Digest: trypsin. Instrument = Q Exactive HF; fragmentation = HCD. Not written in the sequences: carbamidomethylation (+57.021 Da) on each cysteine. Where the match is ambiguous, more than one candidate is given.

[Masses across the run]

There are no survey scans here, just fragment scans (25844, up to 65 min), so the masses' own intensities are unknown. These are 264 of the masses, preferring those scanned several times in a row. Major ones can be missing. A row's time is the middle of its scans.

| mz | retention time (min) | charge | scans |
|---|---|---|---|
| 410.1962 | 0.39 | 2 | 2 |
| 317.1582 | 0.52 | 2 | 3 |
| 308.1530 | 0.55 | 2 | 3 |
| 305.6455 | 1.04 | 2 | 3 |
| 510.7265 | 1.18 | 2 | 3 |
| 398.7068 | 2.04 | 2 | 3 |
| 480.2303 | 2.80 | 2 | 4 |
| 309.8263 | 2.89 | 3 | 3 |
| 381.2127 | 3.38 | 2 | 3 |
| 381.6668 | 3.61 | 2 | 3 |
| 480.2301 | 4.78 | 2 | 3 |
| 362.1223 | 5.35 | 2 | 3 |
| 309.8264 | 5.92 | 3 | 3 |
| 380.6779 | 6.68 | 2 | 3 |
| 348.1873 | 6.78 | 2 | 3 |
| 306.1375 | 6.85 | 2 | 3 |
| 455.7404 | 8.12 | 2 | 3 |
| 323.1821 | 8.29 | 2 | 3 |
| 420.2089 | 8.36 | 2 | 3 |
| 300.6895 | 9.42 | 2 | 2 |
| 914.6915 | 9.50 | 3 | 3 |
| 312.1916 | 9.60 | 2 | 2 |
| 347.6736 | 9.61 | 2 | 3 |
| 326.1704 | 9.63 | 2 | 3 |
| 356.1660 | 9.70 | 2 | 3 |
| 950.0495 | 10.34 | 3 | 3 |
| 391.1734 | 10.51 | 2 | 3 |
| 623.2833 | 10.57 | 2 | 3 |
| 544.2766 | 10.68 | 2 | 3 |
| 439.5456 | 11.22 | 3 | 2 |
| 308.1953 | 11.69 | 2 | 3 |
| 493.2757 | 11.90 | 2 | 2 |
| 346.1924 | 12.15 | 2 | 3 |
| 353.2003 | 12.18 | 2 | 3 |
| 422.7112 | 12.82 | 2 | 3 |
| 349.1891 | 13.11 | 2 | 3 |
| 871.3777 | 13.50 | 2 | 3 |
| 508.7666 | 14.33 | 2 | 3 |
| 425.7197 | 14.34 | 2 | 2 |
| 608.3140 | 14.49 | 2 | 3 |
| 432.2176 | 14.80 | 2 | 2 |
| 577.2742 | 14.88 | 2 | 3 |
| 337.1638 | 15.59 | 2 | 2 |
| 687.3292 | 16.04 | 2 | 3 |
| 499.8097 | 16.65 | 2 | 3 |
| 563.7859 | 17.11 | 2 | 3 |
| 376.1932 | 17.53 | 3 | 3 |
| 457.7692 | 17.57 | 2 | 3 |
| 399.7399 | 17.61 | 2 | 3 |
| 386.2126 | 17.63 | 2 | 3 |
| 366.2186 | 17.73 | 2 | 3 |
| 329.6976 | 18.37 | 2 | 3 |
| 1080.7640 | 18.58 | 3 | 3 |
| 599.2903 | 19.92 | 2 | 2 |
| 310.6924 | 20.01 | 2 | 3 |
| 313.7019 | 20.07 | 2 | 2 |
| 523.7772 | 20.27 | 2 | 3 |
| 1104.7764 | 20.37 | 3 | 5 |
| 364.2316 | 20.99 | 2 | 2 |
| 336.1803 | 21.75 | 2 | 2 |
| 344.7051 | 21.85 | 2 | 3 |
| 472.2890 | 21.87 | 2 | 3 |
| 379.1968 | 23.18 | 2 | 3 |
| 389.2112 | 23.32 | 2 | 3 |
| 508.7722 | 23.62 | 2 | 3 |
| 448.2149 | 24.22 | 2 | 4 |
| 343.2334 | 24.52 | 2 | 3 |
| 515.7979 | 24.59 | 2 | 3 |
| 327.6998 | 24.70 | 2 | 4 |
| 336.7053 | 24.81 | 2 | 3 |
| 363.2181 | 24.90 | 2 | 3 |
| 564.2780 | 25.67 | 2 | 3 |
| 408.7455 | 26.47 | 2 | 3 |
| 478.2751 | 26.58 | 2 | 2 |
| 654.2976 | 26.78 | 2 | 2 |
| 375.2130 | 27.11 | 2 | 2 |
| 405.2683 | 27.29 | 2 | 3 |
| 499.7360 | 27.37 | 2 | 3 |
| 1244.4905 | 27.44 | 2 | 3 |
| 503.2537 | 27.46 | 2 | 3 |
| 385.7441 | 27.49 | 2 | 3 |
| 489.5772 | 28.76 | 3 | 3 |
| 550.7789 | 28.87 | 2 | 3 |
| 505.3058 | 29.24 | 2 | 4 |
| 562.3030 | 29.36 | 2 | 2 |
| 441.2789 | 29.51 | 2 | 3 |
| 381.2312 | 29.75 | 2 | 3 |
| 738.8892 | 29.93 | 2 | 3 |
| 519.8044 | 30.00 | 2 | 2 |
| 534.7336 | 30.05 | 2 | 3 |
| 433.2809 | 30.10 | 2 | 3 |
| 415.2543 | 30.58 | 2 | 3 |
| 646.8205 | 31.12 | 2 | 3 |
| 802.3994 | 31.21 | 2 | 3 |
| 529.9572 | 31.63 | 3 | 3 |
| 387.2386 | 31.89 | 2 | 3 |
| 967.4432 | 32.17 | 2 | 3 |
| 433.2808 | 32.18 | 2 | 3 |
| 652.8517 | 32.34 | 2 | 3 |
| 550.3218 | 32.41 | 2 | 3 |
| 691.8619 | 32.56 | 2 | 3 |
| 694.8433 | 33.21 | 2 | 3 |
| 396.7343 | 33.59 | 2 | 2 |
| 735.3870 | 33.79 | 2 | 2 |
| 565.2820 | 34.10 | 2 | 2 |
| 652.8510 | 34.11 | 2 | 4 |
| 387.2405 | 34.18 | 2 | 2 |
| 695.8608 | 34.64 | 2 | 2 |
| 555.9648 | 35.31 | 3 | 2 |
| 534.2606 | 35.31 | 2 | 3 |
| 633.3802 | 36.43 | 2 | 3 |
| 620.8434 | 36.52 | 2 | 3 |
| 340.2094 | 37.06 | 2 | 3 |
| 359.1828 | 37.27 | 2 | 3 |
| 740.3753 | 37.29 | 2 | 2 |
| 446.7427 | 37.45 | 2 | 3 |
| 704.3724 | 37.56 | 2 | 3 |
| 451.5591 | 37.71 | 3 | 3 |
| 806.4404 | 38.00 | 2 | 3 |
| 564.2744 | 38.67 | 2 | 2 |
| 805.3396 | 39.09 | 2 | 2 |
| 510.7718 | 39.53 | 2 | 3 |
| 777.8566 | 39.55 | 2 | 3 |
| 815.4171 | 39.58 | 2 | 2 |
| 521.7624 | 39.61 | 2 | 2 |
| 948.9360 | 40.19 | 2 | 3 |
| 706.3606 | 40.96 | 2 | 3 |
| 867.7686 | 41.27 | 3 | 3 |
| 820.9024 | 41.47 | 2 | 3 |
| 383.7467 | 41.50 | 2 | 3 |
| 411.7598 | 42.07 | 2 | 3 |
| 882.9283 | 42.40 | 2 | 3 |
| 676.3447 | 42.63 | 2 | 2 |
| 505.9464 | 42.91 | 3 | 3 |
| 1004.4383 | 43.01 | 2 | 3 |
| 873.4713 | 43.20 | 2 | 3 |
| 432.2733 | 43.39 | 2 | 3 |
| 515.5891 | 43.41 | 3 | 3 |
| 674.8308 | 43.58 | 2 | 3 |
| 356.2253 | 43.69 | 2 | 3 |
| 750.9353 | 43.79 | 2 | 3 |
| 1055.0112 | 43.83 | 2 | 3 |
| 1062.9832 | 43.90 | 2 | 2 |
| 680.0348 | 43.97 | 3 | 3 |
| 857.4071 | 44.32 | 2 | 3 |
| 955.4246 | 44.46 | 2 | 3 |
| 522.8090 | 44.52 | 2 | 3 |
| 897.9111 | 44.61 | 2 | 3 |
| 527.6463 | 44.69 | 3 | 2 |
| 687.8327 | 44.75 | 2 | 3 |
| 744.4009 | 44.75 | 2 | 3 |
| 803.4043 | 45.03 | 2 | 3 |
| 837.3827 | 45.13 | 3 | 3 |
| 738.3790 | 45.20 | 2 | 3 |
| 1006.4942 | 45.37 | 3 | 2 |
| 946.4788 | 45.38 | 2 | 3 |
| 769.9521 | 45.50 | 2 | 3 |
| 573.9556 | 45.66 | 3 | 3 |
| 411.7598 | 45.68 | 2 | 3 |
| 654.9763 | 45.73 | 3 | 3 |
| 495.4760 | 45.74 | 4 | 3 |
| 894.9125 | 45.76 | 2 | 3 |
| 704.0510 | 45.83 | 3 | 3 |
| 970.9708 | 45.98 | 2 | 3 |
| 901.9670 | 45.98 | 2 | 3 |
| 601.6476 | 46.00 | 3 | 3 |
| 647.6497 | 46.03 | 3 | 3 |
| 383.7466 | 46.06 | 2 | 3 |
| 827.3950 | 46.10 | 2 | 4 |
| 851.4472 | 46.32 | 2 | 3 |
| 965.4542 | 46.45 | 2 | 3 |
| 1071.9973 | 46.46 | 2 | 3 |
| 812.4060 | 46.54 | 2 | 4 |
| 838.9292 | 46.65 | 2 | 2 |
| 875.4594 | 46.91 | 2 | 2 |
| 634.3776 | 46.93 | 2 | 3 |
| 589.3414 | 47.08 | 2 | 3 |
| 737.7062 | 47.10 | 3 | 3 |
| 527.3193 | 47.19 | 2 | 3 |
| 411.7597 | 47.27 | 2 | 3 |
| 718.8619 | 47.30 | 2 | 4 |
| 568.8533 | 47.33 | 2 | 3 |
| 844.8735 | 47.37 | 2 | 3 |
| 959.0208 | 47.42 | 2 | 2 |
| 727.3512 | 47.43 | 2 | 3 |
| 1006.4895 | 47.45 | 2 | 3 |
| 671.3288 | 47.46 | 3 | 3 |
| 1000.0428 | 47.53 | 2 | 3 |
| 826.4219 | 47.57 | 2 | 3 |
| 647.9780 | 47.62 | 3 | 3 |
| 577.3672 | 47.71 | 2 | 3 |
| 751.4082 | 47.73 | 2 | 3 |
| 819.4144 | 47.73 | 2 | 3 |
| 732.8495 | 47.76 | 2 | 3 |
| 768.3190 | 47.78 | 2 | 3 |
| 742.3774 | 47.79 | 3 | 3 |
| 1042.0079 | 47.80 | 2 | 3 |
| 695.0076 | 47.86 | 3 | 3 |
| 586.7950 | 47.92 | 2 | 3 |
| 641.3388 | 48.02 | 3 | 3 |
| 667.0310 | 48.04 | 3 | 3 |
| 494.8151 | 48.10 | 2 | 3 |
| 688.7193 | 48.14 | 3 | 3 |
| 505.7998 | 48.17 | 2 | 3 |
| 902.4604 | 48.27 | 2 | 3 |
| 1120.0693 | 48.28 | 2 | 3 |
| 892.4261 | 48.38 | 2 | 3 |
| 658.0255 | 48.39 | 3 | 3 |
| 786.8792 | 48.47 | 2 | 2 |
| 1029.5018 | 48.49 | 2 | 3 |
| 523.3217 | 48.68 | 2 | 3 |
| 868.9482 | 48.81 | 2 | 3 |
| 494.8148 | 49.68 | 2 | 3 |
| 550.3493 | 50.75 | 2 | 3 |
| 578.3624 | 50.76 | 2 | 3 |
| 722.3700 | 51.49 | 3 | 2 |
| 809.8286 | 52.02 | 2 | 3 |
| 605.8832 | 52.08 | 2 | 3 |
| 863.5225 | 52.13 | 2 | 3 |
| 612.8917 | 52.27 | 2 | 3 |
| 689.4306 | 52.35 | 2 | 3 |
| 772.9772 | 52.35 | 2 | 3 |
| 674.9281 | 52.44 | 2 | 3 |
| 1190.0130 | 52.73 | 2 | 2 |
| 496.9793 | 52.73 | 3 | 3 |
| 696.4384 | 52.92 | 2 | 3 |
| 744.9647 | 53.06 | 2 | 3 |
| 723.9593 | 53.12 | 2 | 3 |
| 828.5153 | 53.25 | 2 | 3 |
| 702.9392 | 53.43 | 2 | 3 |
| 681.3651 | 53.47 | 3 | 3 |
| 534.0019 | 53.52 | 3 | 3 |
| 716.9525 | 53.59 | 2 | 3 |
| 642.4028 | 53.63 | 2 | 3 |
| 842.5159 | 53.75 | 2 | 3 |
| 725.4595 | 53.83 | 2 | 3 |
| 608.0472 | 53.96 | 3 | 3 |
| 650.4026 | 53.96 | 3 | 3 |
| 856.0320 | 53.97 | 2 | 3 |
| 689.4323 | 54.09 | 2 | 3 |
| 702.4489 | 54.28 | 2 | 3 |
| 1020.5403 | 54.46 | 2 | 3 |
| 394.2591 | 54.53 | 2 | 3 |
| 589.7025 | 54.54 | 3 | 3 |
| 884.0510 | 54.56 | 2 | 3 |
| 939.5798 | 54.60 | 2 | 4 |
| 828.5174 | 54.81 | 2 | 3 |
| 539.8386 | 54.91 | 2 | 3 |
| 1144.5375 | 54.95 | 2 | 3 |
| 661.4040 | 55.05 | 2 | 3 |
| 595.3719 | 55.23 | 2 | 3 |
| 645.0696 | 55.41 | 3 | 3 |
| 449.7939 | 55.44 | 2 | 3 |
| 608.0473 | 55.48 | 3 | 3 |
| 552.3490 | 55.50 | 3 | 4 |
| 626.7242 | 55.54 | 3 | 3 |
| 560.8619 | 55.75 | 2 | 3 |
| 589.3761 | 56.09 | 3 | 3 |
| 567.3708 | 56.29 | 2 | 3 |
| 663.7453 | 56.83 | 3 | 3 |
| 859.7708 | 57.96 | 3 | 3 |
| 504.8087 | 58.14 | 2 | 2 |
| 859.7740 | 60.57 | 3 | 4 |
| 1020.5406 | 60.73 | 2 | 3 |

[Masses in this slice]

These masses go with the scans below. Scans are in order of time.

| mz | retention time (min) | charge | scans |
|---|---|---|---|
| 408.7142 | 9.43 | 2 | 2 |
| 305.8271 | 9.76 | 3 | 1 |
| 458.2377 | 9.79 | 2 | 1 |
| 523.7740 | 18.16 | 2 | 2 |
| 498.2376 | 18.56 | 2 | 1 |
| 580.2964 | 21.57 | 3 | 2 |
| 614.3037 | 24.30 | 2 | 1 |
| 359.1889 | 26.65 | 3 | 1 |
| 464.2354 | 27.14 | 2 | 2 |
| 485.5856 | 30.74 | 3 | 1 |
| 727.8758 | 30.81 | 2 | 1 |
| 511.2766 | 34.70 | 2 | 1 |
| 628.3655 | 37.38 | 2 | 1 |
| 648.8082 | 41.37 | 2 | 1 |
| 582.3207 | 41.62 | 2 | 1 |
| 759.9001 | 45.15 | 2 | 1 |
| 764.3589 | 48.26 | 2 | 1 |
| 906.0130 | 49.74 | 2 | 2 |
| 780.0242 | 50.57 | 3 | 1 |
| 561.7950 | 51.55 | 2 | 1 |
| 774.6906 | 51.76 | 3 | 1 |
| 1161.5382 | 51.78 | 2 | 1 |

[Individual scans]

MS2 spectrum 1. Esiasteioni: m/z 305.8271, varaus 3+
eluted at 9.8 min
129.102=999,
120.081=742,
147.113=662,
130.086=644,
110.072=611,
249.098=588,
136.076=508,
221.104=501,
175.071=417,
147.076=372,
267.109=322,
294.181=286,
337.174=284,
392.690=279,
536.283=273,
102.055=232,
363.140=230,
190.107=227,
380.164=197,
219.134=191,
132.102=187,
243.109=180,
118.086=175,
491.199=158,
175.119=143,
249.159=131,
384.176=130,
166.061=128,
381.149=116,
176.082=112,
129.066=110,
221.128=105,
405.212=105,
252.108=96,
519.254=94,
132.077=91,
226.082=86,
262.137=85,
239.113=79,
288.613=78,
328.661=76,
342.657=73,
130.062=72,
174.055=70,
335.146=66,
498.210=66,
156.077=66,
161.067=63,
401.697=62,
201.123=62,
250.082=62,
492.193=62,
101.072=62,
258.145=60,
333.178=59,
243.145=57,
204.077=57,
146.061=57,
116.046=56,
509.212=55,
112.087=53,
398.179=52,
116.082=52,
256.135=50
Peptide matches:
* LEHNQFK - near certain, 99%
What each peak is: [(101.072, "Q immonium"), (102.055, "E immonium"), (110.072, "H immonium"), (120.081, "F immonium"), (129.102, "y1-H2O+"), (130.086, "y1-NH3+"), (147.113, "y1+"), (294.181, "y2+"), (328.661, "y5-NH3++"), (337.174, "y5++"), (363.140, "int EHN-H2O"), (381.149, "int EHN"), (392.690, "y6-H2O++"), (401.697, "y6++"), (405.212, "y3-NH3+"), (509.212, "int EHNQ"), (519.254, "y4-NH3+"), (536.283, "y4+")]

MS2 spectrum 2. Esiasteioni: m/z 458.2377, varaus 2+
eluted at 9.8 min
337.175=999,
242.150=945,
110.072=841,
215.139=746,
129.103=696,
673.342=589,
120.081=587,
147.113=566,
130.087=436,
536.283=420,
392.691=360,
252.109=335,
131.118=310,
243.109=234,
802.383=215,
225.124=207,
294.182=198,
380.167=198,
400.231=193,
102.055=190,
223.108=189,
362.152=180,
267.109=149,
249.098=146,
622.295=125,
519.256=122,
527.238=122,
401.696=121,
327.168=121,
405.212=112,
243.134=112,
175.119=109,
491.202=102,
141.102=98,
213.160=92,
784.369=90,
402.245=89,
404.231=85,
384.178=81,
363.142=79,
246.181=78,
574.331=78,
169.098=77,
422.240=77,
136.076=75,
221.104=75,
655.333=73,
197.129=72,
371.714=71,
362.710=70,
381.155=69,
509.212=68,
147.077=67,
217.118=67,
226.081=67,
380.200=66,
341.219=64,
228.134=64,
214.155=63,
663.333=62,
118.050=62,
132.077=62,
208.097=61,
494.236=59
Same neutral mass as scan 1, at another charge and at about the same time. The peaks in common include that scan's y1+, y2+, y4+, y5++ and y6++.
Peptide matches:
* LEHNQFK - near certain, 99%
What each peak is: [(102.055, "E immonium"), (110.072, "H immonium"), (120.081, "F immonium"), (129.103, "y1-H2O+"), (130.087, "y1-NH3+"), (147.113, "y1+"), (215.139, "a2+"), (225.124, "b2-H2O+"), (243.109, "int NQ"), (243.134, "b2+"), (249.098, "int EH-H2O"), (252.109, "int HN"), (267.109, "int EH"), (294.182, "y2+"), (337.175, "y5++"), (380.167, "int HNQ"), (392.691, "y6-H2O++"), (401.696, "y6++"), (404.231, "y3-H2O+"), (405.212, "y3-NH3+"), (422.240, "y3+"), (494.236, "b4+"), (509.212, "int EHNQ"), (519.256, "y4-NH3+"), (527.238, "int HNQF"), (536.283, "y4+"), (622.295, "b5+"), (673.342, "y5+"), (784.369, "y6-H2O+"), (802.383, "y6+")]

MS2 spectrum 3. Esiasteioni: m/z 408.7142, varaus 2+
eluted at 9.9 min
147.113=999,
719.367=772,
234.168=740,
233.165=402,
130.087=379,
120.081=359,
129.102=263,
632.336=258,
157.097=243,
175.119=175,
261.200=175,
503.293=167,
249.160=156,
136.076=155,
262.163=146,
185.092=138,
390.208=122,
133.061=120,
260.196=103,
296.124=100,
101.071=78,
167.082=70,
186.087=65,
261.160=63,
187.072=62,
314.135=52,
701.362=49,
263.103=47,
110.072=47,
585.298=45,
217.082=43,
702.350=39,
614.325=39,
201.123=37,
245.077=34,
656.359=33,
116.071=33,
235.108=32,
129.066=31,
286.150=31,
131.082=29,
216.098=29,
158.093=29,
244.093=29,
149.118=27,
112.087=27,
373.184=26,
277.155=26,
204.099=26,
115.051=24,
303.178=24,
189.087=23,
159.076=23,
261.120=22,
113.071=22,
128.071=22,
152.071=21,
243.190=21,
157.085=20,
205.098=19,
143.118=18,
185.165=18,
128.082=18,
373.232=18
Peptide matches:
* PSELSQR - near certain, 99%
What each peak is: [(101.071, "Q immonium"), (112.087, "R-NH3 immonium"), (157.097, "a2+"), (158.093, "y1-NH3+"), (167.082, "b2-H2O+"), (175.119, "y1+"), (185.092, "b2+"), (286.150, "y2-NH3+"), (296.124, "b3-H2O+"), (303.178, "y2+"), (314.135, "b3+"), (373.184, "y3-NH3+"), (390.208, "y3+"), (503.293, "y4+"), (614.325, "y5-H2O+"), (632.336, "y5+"), (701.362, "y6-H2O+"), (719.367, "y6+")]

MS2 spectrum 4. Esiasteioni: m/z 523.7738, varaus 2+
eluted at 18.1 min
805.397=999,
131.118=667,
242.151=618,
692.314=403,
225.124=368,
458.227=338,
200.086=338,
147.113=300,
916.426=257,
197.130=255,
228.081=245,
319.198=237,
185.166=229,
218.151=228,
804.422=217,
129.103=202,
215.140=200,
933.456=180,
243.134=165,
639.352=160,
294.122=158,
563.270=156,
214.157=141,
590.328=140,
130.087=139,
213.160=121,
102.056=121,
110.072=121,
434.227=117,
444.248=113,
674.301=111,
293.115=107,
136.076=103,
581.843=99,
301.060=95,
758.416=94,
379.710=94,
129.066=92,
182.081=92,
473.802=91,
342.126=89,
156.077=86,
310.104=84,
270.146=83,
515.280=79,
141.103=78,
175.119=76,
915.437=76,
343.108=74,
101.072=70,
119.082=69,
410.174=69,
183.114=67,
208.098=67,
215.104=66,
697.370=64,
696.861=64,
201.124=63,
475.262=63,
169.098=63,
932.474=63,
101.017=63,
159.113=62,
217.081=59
Peptide matches:
* IQIEEDTAK - near certain, 99%
What each peak is: [(101.072, "Q immonium"), (102.056, "E immonium"), (129.103, "y1-H2O+"), (130.087, "y1-NH3+"), (147.113, "y1+"), (201.124, "y2-NH3+"), (214.157, "a2+"), (215.140, "int IE-CO"), (217.081, "int DT"), (218.151, "y2+"), (225.124, "b2-NH3+"), (242.151, "b2+"), (243.134, "int IE"), (319.198, "y3+"), (434.227, "y4+"), (458.227, "y8-H2O++"), (563.270, "y5+"), (674.301, "y6-H2O+"), (692.314, "y6+"), (805.397, "y7+"), (915.437, "y8-H2O+"), (916.426, "y8-NH3+"), (933.456, "y8+")]

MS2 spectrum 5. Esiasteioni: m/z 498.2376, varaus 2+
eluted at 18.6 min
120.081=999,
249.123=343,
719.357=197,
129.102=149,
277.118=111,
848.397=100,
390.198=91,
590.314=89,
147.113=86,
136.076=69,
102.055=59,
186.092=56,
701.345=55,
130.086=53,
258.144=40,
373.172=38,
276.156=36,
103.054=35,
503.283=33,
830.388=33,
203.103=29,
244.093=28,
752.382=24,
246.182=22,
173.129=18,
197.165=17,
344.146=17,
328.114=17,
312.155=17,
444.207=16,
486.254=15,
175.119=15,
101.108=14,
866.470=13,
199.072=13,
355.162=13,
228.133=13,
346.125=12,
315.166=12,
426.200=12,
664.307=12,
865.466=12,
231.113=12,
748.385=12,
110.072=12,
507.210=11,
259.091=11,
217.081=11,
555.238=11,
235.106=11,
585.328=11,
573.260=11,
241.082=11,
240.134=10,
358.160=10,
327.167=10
Peptide matches:
* FEESLNEK - near certain, 99%
What each peak is: [(101.108, "K immonium"), (102.055, "E immonium"), (120.081, "F immonium"), (129.102, "y1-H2O+"), (130.086, "y1-NH3+"), (147.113, "y1+"), (199.072, "int ES-H2O"), (217.081, "int ES"), (228.133, "int LN"), (241.082, "int EE-H2O"), (244.093, "int NE"), (249.123, "a2+"), (258.144, "y2-H2O+"), (259.091, "int EE"), (276.156, "y2+"), (277.118, "b2+"), (315.166, "int SLN"), (328.114, "int EES-H2O"), (346.125, "int EES"), (373.172, "y3-NH3+"), (390.198, "y3+"), (444.207, "int ESLN"), (486.254, "y4-NH3+"), (503.283, "y4+"), (590.314, "y5+"), (701.345, "y6-H2O+"), (719.357, "y6+"), (830.388, "y7-H2O+"), (848.397, "y7+")]
Likely also present: KIEDVYVK (2+, m/z 497.28): y2+ 246.182, b5+ 585.328, b6+ 748.385, y6+ 752.382, y7+ 865.466

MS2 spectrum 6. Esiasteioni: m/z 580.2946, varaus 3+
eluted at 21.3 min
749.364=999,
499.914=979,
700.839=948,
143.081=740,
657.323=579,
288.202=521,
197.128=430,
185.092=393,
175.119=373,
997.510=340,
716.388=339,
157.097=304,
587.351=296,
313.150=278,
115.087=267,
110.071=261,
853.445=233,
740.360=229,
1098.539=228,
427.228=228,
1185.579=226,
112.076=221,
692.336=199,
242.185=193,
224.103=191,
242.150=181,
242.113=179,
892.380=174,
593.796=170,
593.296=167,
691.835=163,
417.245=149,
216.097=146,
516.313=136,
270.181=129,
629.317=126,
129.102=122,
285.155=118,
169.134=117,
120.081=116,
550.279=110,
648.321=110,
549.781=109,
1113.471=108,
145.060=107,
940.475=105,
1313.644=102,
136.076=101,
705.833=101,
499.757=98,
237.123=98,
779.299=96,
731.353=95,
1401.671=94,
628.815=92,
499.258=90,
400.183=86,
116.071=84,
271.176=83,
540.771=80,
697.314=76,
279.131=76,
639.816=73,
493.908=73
Peptide matches:
* AAVPSGASTGSHEAVELR - near certain, 99%
What each peak is: [(110.071, "H immonium"), (115.087, "a2+"), (143.081, "b2+"), (145.060, "int SG"), (157.097, "int PS-CO"), (169.134, "int VP-CO"), (175.119, "y1+"), (185.092, "int PS"), (197.128, "int VP"), (216.097, "int SGA"), (224.103, "int PSG-H2O"), (242.113, "int PSG"), (242.150, "b3+"), (271.176, "y2-NH3+"), (288.202, "y2+"), (313.150, "int PSGA"), (400.183, "int PSGAS"), (417.245, "y3+"), (427.228, "y7++"), (499.258, "y9++"), (499.757, "y9++ isotope"), (499.914, "y15+++"), (516.313, "y4+"), (540.771, "y10-H2O++"), (549.781, "y10++"), (550.279, "y10++ isotope"), (587.351, "y5+"), (593.296, "y11++"), (593.796, "y11++ isotope"), (628.815, "y12++"), (629.317, "y12++ isotope"), (648.321, "y13-H2O++"), (657.323, "y13++"), (691.835, "y14-H2O++"), (692.336, "y14-NH3++"), (700.839, "y14++"), (716.388, "y6+"), (740.360, "y15-H2O++"), (749.364, "y15++"), (853.445, "y7+"), (940.475, "y8+"), (997.510, "y9+"), (1098.539, "y10+"), (1185.579, "y11+"), (1313.644, "y13+")]

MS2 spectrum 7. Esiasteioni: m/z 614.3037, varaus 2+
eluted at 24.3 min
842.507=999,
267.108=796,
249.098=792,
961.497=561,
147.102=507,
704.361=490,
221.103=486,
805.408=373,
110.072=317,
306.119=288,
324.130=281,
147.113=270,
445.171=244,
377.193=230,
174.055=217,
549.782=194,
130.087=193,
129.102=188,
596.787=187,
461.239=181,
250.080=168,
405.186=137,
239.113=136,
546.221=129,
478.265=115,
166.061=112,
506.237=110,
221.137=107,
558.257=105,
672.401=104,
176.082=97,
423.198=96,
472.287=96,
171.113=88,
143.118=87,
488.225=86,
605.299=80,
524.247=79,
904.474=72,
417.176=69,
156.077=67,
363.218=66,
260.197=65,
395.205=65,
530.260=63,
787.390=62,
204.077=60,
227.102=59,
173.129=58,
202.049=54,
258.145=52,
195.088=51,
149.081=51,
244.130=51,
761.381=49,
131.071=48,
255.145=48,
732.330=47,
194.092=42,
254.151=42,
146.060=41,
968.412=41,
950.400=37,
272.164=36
Peptide matches:
* EHGVTPEW[+31.9898]IK - very likely, 90%
What each peak is: [(110.072, "H immonium"), (129.102, "y1-H2O+"), (130.087, "y1-NH3+"), (147.113, "y1+"), (195.088, "int HG"), (227.102, "int PE"), (239.113, "a2+"), (249.098, "b2-H2O+"), (258.145, "int GVT"), (260.197, "y2+"), (267.108, "b2+"), (306.119, "b3-H2O+"), (324.130, "b3+"), (395.205, "a4+"), (405.186, "b4-H2O+"), (423.198, "b4+"), (445.171, "int PEW[+31.9898]"), (461.239, "y3-NH3+"), (478.265, "y3+"), (506.237, "b5-H2O+"), (524.247, "b5+"), (546.221, "int TPEW[+31.9898]"), (549.782, "y9++"), (558.257, "int PEW[+31.9898]I"), (605.299, "p-H2O++"), (704.361, "y5+"), (732.330, "b7-H2O+"), (787.390, "y6-H2O+"), (805.408, "y6+"), (904.474, "y7+"), (950.400, "b8-H2O+"), (961.497, "y8+"), (968.412, "b8+")]

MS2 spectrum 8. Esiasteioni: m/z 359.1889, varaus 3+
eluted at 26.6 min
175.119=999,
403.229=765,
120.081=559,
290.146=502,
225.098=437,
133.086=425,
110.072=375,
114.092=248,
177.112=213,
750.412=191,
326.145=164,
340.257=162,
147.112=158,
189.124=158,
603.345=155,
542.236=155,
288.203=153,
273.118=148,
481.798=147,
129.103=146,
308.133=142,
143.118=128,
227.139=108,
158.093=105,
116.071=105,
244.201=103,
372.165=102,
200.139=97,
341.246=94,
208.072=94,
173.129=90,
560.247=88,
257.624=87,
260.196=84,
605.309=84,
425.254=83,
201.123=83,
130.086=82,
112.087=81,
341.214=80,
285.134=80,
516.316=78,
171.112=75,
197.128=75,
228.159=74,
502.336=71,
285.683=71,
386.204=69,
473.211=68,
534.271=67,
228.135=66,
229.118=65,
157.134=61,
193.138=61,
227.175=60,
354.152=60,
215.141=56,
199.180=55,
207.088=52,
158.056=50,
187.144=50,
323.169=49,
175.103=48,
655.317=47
Peptide matches:
* TSHFSIIDR - near certain, 99%
What each peak is: [(110.072, "H immonium"), (112.087, "R-NH3 immonium"), (120.081, "F immonium"), (158.093, "y1-NH3+"), (173.129, "int SI-CO"), (175.119, "y1+"), (199.180, "int II-CO"), (201.123, "int SI"), (207.088, "int SH-H2O"), (225.098, "int SH"), (227.175, "int II"), (229.118, "int ID"), (273.118, "y2-NH3+"), (285.134, "int HF"), (290.146, "y2+"), (308.133, "b3-H2O+"), (326.145, "b3+"), (372.165, "int SHF"), (386.204, "y3-NH3+"), (403.229, "y3+"), (473.211, "b4+"), (516.316, "y4+"), (542.236, "b5-H2O+"), (560.247, "b5+"), (603.345, "y5+"), (655.317, "b6-H2O+"), (750.412, "y6+")]

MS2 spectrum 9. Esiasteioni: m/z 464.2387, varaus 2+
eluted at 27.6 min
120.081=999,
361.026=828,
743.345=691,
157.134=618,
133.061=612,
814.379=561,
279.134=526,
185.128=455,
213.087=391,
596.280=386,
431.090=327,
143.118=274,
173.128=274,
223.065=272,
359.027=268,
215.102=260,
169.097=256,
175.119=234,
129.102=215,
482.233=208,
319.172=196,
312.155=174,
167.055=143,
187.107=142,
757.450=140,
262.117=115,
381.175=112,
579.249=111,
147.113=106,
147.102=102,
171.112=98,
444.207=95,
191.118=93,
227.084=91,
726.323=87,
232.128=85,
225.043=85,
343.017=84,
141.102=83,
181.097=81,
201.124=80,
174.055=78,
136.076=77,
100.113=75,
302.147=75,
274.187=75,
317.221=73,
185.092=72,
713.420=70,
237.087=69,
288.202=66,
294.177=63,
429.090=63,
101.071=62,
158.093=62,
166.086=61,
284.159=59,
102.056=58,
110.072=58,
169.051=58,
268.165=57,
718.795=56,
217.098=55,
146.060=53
Peptide matches:
* IAFNYGSR - near certain, 99%
What each peak is: [(120.081, "F immonium"), (136.076, "Y immonium"), (157.134, "a2+"), (158.093, "y1-NH3+"), (175.119, "y1+"), (185.128, "b2+"), (302.147, "y3-NH3+"), (319.172, "y3+"), (482.233, "y4+"), (579.249, "y5-NH3+"), (596.280, "y5+"), (726.323, "y6-NH3+"), (743.345, "y6+"), (814.379, "y7+")]

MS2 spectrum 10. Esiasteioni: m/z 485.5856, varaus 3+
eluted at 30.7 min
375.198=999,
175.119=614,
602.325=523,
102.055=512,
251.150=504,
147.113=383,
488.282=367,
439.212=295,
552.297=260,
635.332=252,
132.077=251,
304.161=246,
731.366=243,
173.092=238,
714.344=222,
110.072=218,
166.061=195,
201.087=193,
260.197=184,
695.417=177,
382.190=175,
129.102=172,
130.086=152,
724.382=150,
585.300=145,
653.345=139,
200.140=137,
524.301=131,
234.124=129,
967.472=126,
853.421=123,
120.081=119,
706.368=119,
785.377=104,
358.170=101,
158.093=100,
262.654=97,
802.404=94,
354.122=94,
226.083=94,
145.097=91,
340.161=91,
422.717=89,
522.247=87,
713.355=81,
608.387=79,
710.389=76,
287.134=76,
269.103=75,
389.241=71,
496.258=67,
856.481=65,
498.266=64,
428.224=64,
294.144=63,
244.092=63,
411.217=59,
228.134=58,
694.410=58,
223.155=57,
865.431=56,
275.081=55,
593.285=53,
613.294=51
Peptide matches:
* IHMGITAENIAER - near certain, 99%
What each peak is: [(102.055, "E immonium"), (110.072, "H immonium"), (145.097, "int TA-CO"), (158.093, "y1-NH3+"), (173.092, "int TA"), (175.119, "y1+"), (200.140, "int NI-CO"), (201.087, "int AE"), (223.155, "a2+"), (226.083, "int EN-H2O"), (228.134, "int NI"), (244.092, "int EN"), (251.150, "b2+"), (287.134, "y2-NH3+"), (304.161, "y2+"), (358.170, "y3-NH3+"), (375.198, "y3+"), (382.190, "b3+"), (411.217, "a4+"), (439.212, "b4+"), (488.282, "y4+"), (524.301, "a5+"), (552.297, "b5+"), (585.300, "y5-NH3+"), (602.325, "y5+"), (635.332, "b6-H2O+"), (653.345, "b6+"), (706.368, "b7-H2O+"), (713.355, "y6-H2O+"), (714.344, "y6-NH3+"), (724.382, "b7+"), (731.366, "y6+"), (785.377, "y7-NH3+"), (802.404, "y7+"), (853.421, "b8+"), (967.472, "b9+")]

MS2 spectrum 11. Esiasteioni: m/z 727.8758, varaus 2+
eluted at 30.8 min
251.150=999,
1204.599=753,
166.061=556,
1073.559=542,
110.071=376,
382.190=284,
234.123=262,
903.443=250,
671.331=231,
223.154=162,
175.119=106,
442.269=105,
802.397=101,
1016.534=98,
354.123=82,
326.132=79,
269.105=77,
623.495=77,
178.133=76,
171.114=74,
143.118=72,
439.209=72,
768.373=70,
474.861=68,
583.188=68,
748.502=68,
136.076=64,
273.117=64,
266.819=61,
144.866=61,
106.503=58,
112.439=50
Same neutral mass as scan 10, at another charge and at about the same time. Shared peaks include that scan's b2+, b3+, b4+, y1+ and y7+.
Peptide matches:
* IHMGITAENIAER - near certain, 99%
What each peak is: [(110.071, "H immonium"), (143.118, "int GI-CO"), (171.114, "int GI"), (175.119, "y1+"), (223.154, "a2+"), (251.150, "b2+"), (269.105, "int HM"), (382.190, "b3+"), (439.209, "b4+"), (671.331, "y12++"), (802.397, "y7+"), (903.443, "y8+"), (1016.534, "y9+"), (1073.559, "y10+"), (1204.599, "y11+")]

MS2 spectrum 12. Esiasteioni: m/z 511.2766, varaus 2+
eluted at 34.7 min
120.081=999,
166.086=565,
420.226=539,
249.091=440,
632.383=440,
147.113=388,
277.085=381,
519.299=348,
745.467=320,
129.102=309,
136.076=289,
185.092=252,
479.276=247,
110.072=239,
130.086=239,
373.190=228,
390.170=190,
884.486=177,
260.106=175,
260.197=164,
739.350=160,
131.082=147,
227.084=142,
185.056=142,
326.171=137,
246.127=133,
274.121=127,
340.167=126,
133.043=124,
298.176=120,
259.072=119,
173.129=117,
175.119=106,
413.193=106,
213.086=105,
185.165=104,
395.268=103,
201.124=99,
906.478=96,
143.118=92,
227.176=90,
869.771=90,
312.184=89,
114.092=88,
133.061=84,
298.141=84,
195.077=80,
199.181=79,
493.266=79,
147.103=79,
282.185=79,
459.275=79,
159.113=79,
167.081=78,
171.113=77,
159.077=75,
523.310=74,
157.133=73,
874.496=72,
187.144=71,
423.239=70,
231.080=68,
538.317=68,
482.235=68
Peptide matches:
* M[+15.9949]EILVCIK - near certain, 99%
What each peak is: [(129.102, "y1-H2O+"), (130.086, "y1-NH3+"), (133.043, "C(cam) immonium"), (147.113, "y1+"), (213.086, "b2-CH4SO+"), (249.091, "a2+"), (259.072, "b2-H2O+"), (260.197, "y2+"), (277.085, "b2+"), (326.171, "b3-CH4SO+"), (373.190, "int LVC"), (390.170, "b3+"), (420.226, "y3+"), (479.276, "p-CH4SO++"), (519.299, "y4+"), (632.383, "y5+"), (745.467, "y6+"), (874.496, "y7+")]

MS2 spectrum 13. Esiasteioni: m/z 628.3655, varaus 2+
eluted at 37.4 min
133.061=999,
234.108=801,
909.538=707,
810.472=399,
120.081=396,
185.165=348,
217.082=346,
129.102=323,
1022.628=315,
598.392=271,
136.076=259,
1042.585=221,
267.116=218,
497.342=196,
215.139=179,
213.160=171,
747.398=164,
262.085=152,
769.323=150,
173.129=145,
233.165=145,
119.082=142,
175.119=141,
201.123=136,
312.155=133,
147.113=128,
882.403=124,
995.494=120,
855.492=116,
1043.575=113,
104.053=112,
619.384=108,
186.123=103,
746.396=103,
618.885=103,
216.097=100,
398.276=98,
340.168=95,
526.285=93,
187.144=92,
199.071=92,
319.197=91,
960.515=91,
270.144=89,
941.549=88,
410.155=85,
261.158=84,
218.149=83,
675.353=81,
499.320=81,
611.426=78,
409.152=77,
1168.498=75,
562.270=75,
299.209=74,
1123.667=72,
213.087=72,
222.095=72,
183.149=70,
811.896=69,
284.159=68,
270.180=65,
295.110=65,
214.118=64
Peptide matches:
* KGIVVTPDVLTN - near certain, 99%
What each peak is: [(133.061, "y1+"), (173.129, "int VT-CO"), (185.165, "int IV-CO"), (186.123, "b2+"), (187.144, "int LT-CO"), (201.123, "int VT"), (213.087, "int PD"), (213.160, "int IV"), (215.139, "int LT"), (216.097, "y2-H2O+"), (217.082, "y2-NH3+"), (234.108, "y2+"), (270.180, "int GIV"), (299.209, "b3+"), (312.155, "int PDV"), (398.276, "b4+"), (497.342, "b5+"), (526.285, "int PDVLT"), (598.392, "b6+"), (810.472, "b8+"), (909.538, "b9+"), (1022.628, "b10+"), (1123.667, "b11+")]

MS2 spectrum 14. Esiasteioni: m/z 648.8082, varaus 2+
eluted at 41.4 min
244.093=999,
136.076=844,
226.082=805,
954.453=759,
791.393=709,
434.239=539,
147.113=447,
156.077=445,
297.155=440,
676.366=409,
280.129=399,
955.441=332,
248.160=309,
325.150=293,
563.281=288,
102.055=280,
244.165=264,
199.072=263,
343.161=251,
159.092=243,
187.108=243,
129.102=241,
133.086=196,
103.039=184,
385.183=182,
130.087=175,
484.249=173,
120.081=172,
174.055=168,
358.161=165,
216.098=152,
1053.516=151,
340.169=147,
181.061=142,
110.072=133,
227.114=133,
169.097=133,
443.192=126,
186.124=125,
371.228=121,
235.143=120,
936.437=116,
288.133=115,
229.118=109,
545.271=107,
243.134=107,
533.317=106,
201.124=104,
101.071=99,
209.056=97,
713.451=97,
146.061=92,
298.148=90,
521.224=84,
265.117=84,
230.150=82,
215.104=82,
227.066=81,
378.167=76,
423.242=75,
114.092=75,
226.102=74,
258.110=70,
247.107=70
Peptide matches:
* ENVYDLEWTK - near certain, 99%
What each peak is: [(102.055, "a1+"), (129.102, "y1-H2O+"), (130.087, "y1-NH3+"), (136.076, "Y immonium"), (147.113, "y1+"), (159.092, "W immonium"), (201.124, "int DL-CO"), (216.098, "a2+"), (226.082, "b2-H2O+"), (227.066, "b2-NH3+"), (229.118, "int DL"), (230.150, "y2-H2O+"), (243.134, "int LE"), (244.093, "b2+"), (248.160, "y2+"), (288.133, "int WT"), (325.150, "b3-H2O+"), (343.161, "b3+"), (358.161, "int DLE"), (378.167, "int VYD"), (434.239, "y3+"), (521.224, "int YDLE"), (545.271, "y4-H2O+"), (563.281, "y4+"), (676.366, "y5+"), (791.393, "y6+"), (936.437, "y7-H2O+"), (954.453, "y7+"), (1053.516, "y8+")]

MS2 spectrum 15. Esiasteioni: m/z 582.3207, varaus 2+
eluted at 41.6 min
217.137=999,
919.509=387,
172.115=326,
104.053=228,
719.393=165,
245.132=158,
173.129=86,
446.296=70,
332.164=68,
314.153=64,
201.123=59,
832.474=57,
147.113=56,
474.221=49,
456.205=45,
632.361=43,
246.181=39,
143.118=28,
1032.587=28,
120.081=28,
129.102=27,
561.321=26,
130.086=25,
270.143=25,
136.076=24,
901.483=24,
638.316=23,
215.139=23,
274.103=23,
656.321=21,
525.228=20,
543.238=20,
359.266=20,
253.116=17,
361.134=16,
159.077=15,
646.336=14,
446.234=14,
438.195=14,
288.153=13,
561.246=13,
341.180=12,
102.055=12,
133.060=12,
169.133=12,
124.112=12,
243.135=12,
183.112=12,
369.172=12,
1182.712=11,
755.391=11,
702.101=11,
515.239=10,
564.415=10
Peptide matches:
* MISLSADSLVK - near certain, 99%
What each peak is: [(104.053, "M immonium"), (129.102, "y1-H2O+"), (130.086, "y1-NH3+"), (147.113, "y1+"), (159.077, "int SA"), (173.129, "int IS-CO"), (183.112, "int IS-H2O"), (201.123, "int IS"), (217.137, "a2+"), (245.132, "b2+"), (246.181, "y2+"), (270.143, "int SLS-H2O"), (274.103, "int SAD"), (288.153, "int SLS"), (314.153, "b3-H2O+"), (332.164, "b3+"), (359.266, "y3+"), (361.134, "int SADS"), (446.296, "y4+"), (561.321, "y5+"), (632.361, "y6+"), (719.393, "y7+"), (832.474, "y8+"), (919.509, "y9+"), (1032.587, "y10+")]

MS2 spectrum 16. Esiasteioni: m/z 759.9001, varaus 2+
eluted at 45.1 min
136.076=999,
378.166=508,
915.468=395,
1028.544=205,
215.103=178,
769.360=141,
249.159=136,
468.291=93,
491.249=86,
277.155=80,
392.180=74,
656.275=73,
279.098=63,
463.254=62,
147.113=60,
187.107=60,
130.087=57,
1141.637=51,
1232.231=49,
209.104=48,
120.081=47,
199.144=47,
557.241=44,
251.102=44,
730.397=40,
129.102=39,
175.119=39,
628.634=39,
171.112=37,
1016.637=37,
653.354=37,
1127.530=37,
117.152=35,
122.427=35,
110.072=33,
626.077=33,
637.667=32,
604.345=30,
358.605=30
Peptide matches:
* VDYLIGQFDHAIK - near certain, 99%
What each peak is: [(110.072, "H immonium"), (120.081, "F immonium"), (129.102, "y1-H2O+"), (130.087, "y1-NH3+"), (136.076, "Y immonium"), (147.113, "y1+"), (171.112, "int IG"), (187.107, "a2+"), (209.104, "int HA"), (215.103, "b2+"), (249.159, "int YL-CO"), (251.102, "int DY-CO"), (277.155, "int YL"), (279.098, "int DY"), (378.166, "b3+"), (392.180, "int DYL"), (463.254, "a4+"), (468.291, "y4+"), (491.249, "b4+"), (915.468, "y8+"), (1028.544, "y9+"), (1141.637, "y10+")]

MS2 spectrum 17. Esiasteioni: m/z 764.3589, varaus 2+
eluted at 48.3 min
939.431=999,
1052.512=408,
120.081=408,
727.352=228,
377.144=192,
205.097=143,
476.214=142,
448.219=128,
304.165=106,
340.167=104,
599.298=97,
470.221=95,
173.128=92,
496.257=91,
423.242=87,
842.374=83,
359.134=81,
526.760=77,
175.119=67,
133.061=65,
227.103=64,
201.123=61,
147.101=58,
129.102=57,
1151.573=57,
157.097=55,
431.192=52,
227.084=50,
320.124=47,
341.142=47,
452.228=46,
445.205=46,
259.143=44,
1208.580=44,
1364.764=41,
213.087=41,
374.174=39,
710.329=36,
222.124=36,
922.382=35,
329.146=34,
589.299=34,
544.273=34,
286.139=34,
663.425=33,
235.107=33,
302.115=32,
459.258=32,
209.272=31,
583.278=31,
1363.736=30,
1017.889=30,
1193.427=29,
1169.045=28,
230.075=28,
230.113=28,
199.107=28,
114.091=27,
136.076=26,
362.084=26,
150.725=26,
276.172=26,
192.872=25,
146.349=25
Peptide matches:
* GDFGVLPDQFGYGR - very likely, 90%
What each peak is: [(120.081, "F immonium"), (129.102, "int GV-CO"), (136.076, "Y immonium"), (157.097, "int GV"), (175.119, "y1+"), (205.097, "int FG"), (213.087, "int PD"), (302.115, "b3-H2O+"), (304.165, "int FGV"), (320.124, "b3+"), (359.134, "b4-H2O+"), (377.144, "b4+"), (448.219, "a5+"), (452.228, "y4+"), (470.221, "y8++"), (476.214, "b5+"), (526.760, "y9++"), (589.299, "b6+"), (599.298, "y5+"), (710.329, "y6-NH3+"), (727.352, "y6+"), (842.374, "y7+"), (939.431, "y8+"), (1052.512, "y9+"), (1151.573, "y10+")]

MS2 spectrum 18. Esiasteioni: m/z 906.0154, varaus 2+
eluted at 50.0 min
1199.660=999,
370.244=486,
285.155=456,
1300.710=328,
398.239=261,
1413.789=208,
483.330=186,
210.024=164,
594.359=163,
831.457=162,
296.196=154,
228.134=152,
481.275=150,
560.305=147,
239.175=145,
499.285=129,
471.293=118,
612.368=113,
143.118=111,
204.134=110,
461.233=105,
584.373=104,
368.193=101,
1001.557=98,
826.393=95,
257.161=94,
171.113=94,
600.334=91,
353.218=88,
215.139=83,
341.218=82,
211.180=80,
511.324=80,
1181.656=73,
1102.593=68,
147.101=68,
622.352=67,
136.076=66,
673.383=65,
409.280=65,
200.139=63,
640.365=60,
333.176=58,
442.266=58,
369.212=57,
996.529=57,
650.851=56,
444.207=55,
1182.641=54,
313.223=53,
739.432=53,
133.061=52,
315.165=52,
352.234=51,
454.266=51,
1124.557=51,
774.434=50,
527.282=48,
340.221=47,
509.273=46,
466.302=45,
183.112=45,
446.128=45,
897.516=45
Peptide matches:
* GLGGILTPTGLGTIVQEGK - near certain, 99%
What each peak is: [(143.118, "a2+"), (171.113, "b2+"), (200.139, "a3+"), (204.134, "y2+"), (215.139, "int LT"), (228.134, "b3+"), (257.161, "a4+"), (285.155, "b4+"), (315.165, "y3-H2O+"), (333.176, "y3+"), (341.218, "int IVQ"), (369.212, "int PTGL"), (370.244, "a5+"), (398.239, "b5+"), (442.266, "int TIVQ"), (444.207, "y4-NH3+"), (461.233, "y4+"), (483.330, "a6+"), (511.324, "b6+"), (527.282, "int PTGLGT"), (560.305, "y5+"), (584.373, "a7+"), (594.359, "b7-H2O+"), (600.334, "y12++"), (612.368, "b7+"), (650.851, "y13++"), (673.383, "y6+"), (774.434, "y7+"), (831.457, "y8+"), (1001.557, "y10+"), (1181.656, "y12-H2O+"), (1182.641, "y12-NH3+"), (1199.660, "y12+"), (1300.710, "y13+"), (1413.789, "y14+")]

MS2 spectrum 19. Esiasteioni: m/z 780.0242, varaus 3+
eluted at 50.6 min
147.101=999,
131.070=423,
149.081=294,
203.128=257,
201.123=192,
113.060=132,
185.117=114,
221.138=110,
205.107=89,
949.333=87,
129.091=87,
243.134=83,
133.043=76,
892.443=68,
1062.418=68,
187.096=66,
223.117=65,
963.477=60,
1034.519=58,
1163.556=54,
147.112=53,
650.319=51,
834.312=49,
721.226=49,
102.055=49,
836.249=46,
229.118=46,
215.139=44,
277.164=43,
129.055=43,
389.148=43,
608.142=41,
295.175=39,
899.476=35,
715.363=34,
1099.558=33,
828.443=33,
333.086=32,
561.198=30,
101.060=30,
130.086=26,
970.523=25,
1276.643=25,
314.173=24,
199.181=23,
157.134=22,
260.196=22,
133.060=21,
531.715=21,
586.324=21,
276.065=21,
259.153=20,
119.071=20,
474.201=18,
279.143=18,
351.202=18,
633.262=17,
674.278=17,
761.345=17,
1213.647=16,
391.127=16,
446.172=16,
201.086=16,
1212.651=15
Peptide matches:
* DICGDCDLIIEAAIENM[+15.9949]EIK - near certain, 99%
What each peak is: [(102.055, "E immonium"), (130.086, "y1-NH3+"), (133.043, "C(cam) immonium"), (147.112, "y1+"), (201.123, "a2+"), (229.118, "b2+"), (260.196, "y2+"), (333.086, "int CGD"), (389.148, "b3+"), (391.127, "int ENM[+15.9949]"), (446.172, "b4+"), (561.198, "b5+"), (650.319, "y5+"), (715.363, "y6-CH4SO+"), (721.226, "b6+"), (761.345, "y6-H2O+"), (828.443, "y7-CH4SO+"), (836.249, "b7+"), (892.443, "y7+"), (899.476, "y8-CH4SO+"), (949.333, "b8+"), (963.477, "y8+"), (970.523, "y9-CH4SO+"), (1034.519, "y9+"), (1062.418, "b9+"), (1099.558, "y10-CH4SO+"), (1163.556, "y10+"), (1212.651, "y11-CH4SO+"), (1213.647, "y11-CH4SO+ isotope"), (1276.643, "y11+")]

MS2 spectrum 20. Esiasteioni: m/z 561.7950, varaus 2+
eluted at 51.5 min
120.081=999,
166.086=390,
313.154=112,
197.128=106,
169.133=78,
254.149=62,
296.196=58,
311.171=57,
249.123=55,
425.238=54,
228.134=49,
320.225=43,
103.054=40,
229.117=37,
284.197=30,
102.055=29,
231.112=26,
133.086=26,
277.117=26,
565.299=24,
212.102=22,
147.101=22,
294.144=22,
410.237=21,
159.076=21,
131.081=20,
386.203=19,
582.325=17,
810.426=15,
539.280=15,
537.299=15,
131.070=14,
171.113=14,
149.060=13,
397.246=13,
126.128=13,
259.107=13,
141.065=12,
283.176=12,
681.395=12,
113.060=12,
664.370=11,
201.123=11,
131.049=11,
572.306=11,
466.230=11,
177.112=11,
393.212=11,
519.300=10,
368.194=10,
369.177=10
Peptide matches:
* GTINPVVEFF - near certain, 99%
What each peak is: [(102.055, "E immonium"), (120.081, "F immonium"), (131.081, "a2+"), (141.065, "b2-H2O+"), (159.076, "b2+"), (166.086, "y1+"), (169.133, "int PV-CO"), (197.128, "int PV"), (201.123, "int VE-CO"), (212.102, "int NP"), (228.134, "int IN"), (229.117, "int VE"), (249.123, "int EF-CO"), (254.149, "b3-H2O+"), (259.107, "int EF-H2O"), (277.117, "int EF"), (296.196, "int PVV"), (311.171, "int NPV"), (313.154, "y2+"), (368.194, "b4-H2O+"), (369.177, "b4-NH3+"), (386.203, "b4+"), (410.237, "int NPVV"), (425.238, "int PVVE"), (466.230, "b5-NH3+"), (565.299, "b6-NH3+"), (572.306, "int PVVEF"), (582.325, "b6+"), (664.370, "b7-NH3+"), (681.395, "b7+")]

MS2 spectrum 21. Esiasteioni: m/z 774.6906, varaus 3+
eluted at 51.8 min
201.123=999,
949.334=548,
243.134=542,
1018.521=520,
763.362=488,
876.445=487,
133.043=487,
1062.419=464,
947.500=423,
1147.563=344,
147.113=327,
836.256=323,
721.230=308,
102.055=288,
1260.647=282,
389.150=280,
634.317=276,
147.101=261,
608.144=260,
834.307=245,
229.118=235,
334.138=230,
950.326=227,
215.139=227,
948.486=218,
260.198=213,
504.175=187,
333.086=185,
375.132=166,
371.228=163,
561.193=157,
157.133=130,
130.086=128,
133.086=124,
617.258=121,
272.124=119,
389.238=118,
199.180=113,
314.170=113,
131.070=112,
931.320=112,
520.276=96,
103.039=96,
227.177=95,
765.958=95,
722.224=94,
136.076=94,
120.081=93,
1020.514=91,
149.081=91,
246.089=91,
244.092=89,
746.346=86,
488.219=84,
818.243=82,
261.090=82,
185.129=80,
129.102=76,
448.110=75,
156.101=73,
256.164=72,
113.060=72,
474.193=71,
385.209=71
Against scan 19, this peptide measures about 16.00 Da lighter. The peaks in common include scan 19's b3+, b5+, b6+, b7+, b8+, b9+, y1+ and y2+. Moved by the same mass: that scan's y5+ to 634.317, y7+ to 876.445, y9+ to 1018.521, y10+ to 1147.563, y11+ to 1260.647.
Peptide matches:
* DICGDCDLIIEAAIENMEIK - near certain, 99%
What each peak is: [(102.055, "E immonium"), (129.102, "y1-H2O+"), (130.086, "y1-NH3+"), (133.043, "C(cam) immonium"), (147.113, "y1+"), (157.133, "int AI-CO"), (185.129, "int AI"), (199.180, "int LI-CO"), (201.123, "a2+"), (215.139, "int IE-CO"), (227.177, "int LI"), (229.118, "b2+"), (243.134, "int IE"), (244.092, "int EN"), (246.089, "int NM"), (256.164, "int AAI"), (260.198, "y2+"), (261.090, "int ME"), (272.124, "int EAA"), (314.170, "int IEA"), (333.086, "int CGD"), (371.228, "y3-H2O+"), (375.132, "int ENM"), (385.209, "int IEAA"), (389.150, "b3+"), (389.238, "y3+"), (448.110, "int GDCD"), (488.219, "int IENM"), (504.175, "int DCDL"), (520.276, "y4+"), (561.193, "b5+"), (634.317, "y5+"), (721.230, "b6+"), (746.346, "y6-NH3+"), (763.362, "y6+"), (818.243, "b7-H2O+"), (836.256, "b7+"), (876.445, "y7+"), (931.320, "b8-H2O+"), (947.500, "y8+"), (949.334, "b8+"), (1018.521, "y9+"), (1062.419, "b9+"), (1147.563, "y10+"), (1260.647, "y11+")]

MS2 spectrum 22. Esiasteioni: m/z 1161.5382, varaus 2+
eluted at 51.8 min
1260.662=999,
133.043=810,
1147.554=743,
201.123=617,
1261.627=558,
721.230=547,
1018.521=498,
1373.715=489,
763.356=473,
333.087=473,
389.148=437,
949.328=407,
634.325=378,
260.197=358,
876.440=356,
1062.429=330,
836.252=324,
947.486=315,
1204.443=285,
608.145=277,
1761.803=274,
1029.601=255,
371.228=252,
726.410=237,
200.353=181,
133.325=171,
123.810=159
The same neutral mass as scan 21, at another charge and at about the same time. Shared peaks include that scan's y2+, y5+, y6+, y7+, y8+, y9+, y10+ and y11+.
Peptide matches:
* DICGDCDLIIEAAIENMEIK - near certain, 99%
What each peak is: [(133.043, "C(cam) immonium"), (201.123, "a2+"), (260.197, "y2+"), (333.087, "int CGD"), (371.228, "y3-H2O+"), (389.148, "b3+"), (634.325, "y5+"), (721.230, "b6+"), (763.356, "y6+"), (836.252, "b7+"), (876.440, "y7+"), (947.486, "y8+"), (949.328, "b8+"), (1018.521, "y9+"), (1062.429, "b9+"), (1147.554, "y10+"), (1260.662, "y11+"), (1373.715, "y12+")]

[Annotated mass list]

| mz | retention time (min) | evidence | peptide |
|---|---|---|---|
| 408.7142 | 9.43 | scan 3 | PSELSQR |
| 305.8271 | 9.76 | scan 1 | LEHNQFK |
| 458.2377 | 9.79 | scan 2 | LEHNQFK |
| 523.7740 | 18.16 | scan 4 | IQIEEDTAK |
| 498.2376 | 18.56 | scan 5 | FEESLNEK |
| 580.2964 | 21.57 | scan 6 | AAVPSGASTGSHEAVELR |
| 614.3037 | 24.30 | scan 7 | EHGVTPEW[+31.9898]IK |
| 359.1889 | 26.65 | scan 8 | TSHFSIIDR |
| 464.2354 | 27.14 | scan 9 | IAFNYGSR |
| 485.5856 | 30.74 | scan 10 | IHMGITAENIAER |
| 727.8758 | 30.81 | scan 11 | IHMGITAENIAER |
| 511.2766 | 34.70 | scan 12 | M[+15.9949]EILVCIK |
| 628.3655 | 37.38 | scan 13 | KGIVVTPDVLTN |
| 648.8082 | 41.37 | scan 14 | ENVYDLEWTK |
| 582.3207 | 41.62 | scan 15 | MISLSADSLVK |
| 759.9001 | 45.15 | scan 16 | VDYLIGQFDHAIK |
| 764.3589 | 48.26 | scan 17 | GDFGVLPDQFGYGR |
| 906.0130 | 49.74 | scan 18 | GLGGILTPTGLGTIVQEGK |
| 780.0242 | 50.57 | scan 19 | DICGDCDLIIEAAIENM[+15.9949]EIK |
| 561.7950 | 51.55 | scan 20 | GTINPVVEFF |
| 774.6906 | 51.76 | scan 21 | DICGDCDLIIEAAIENMEIK |
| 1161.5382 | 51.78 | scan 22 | DICGDCDLIIEAAIENMEIK |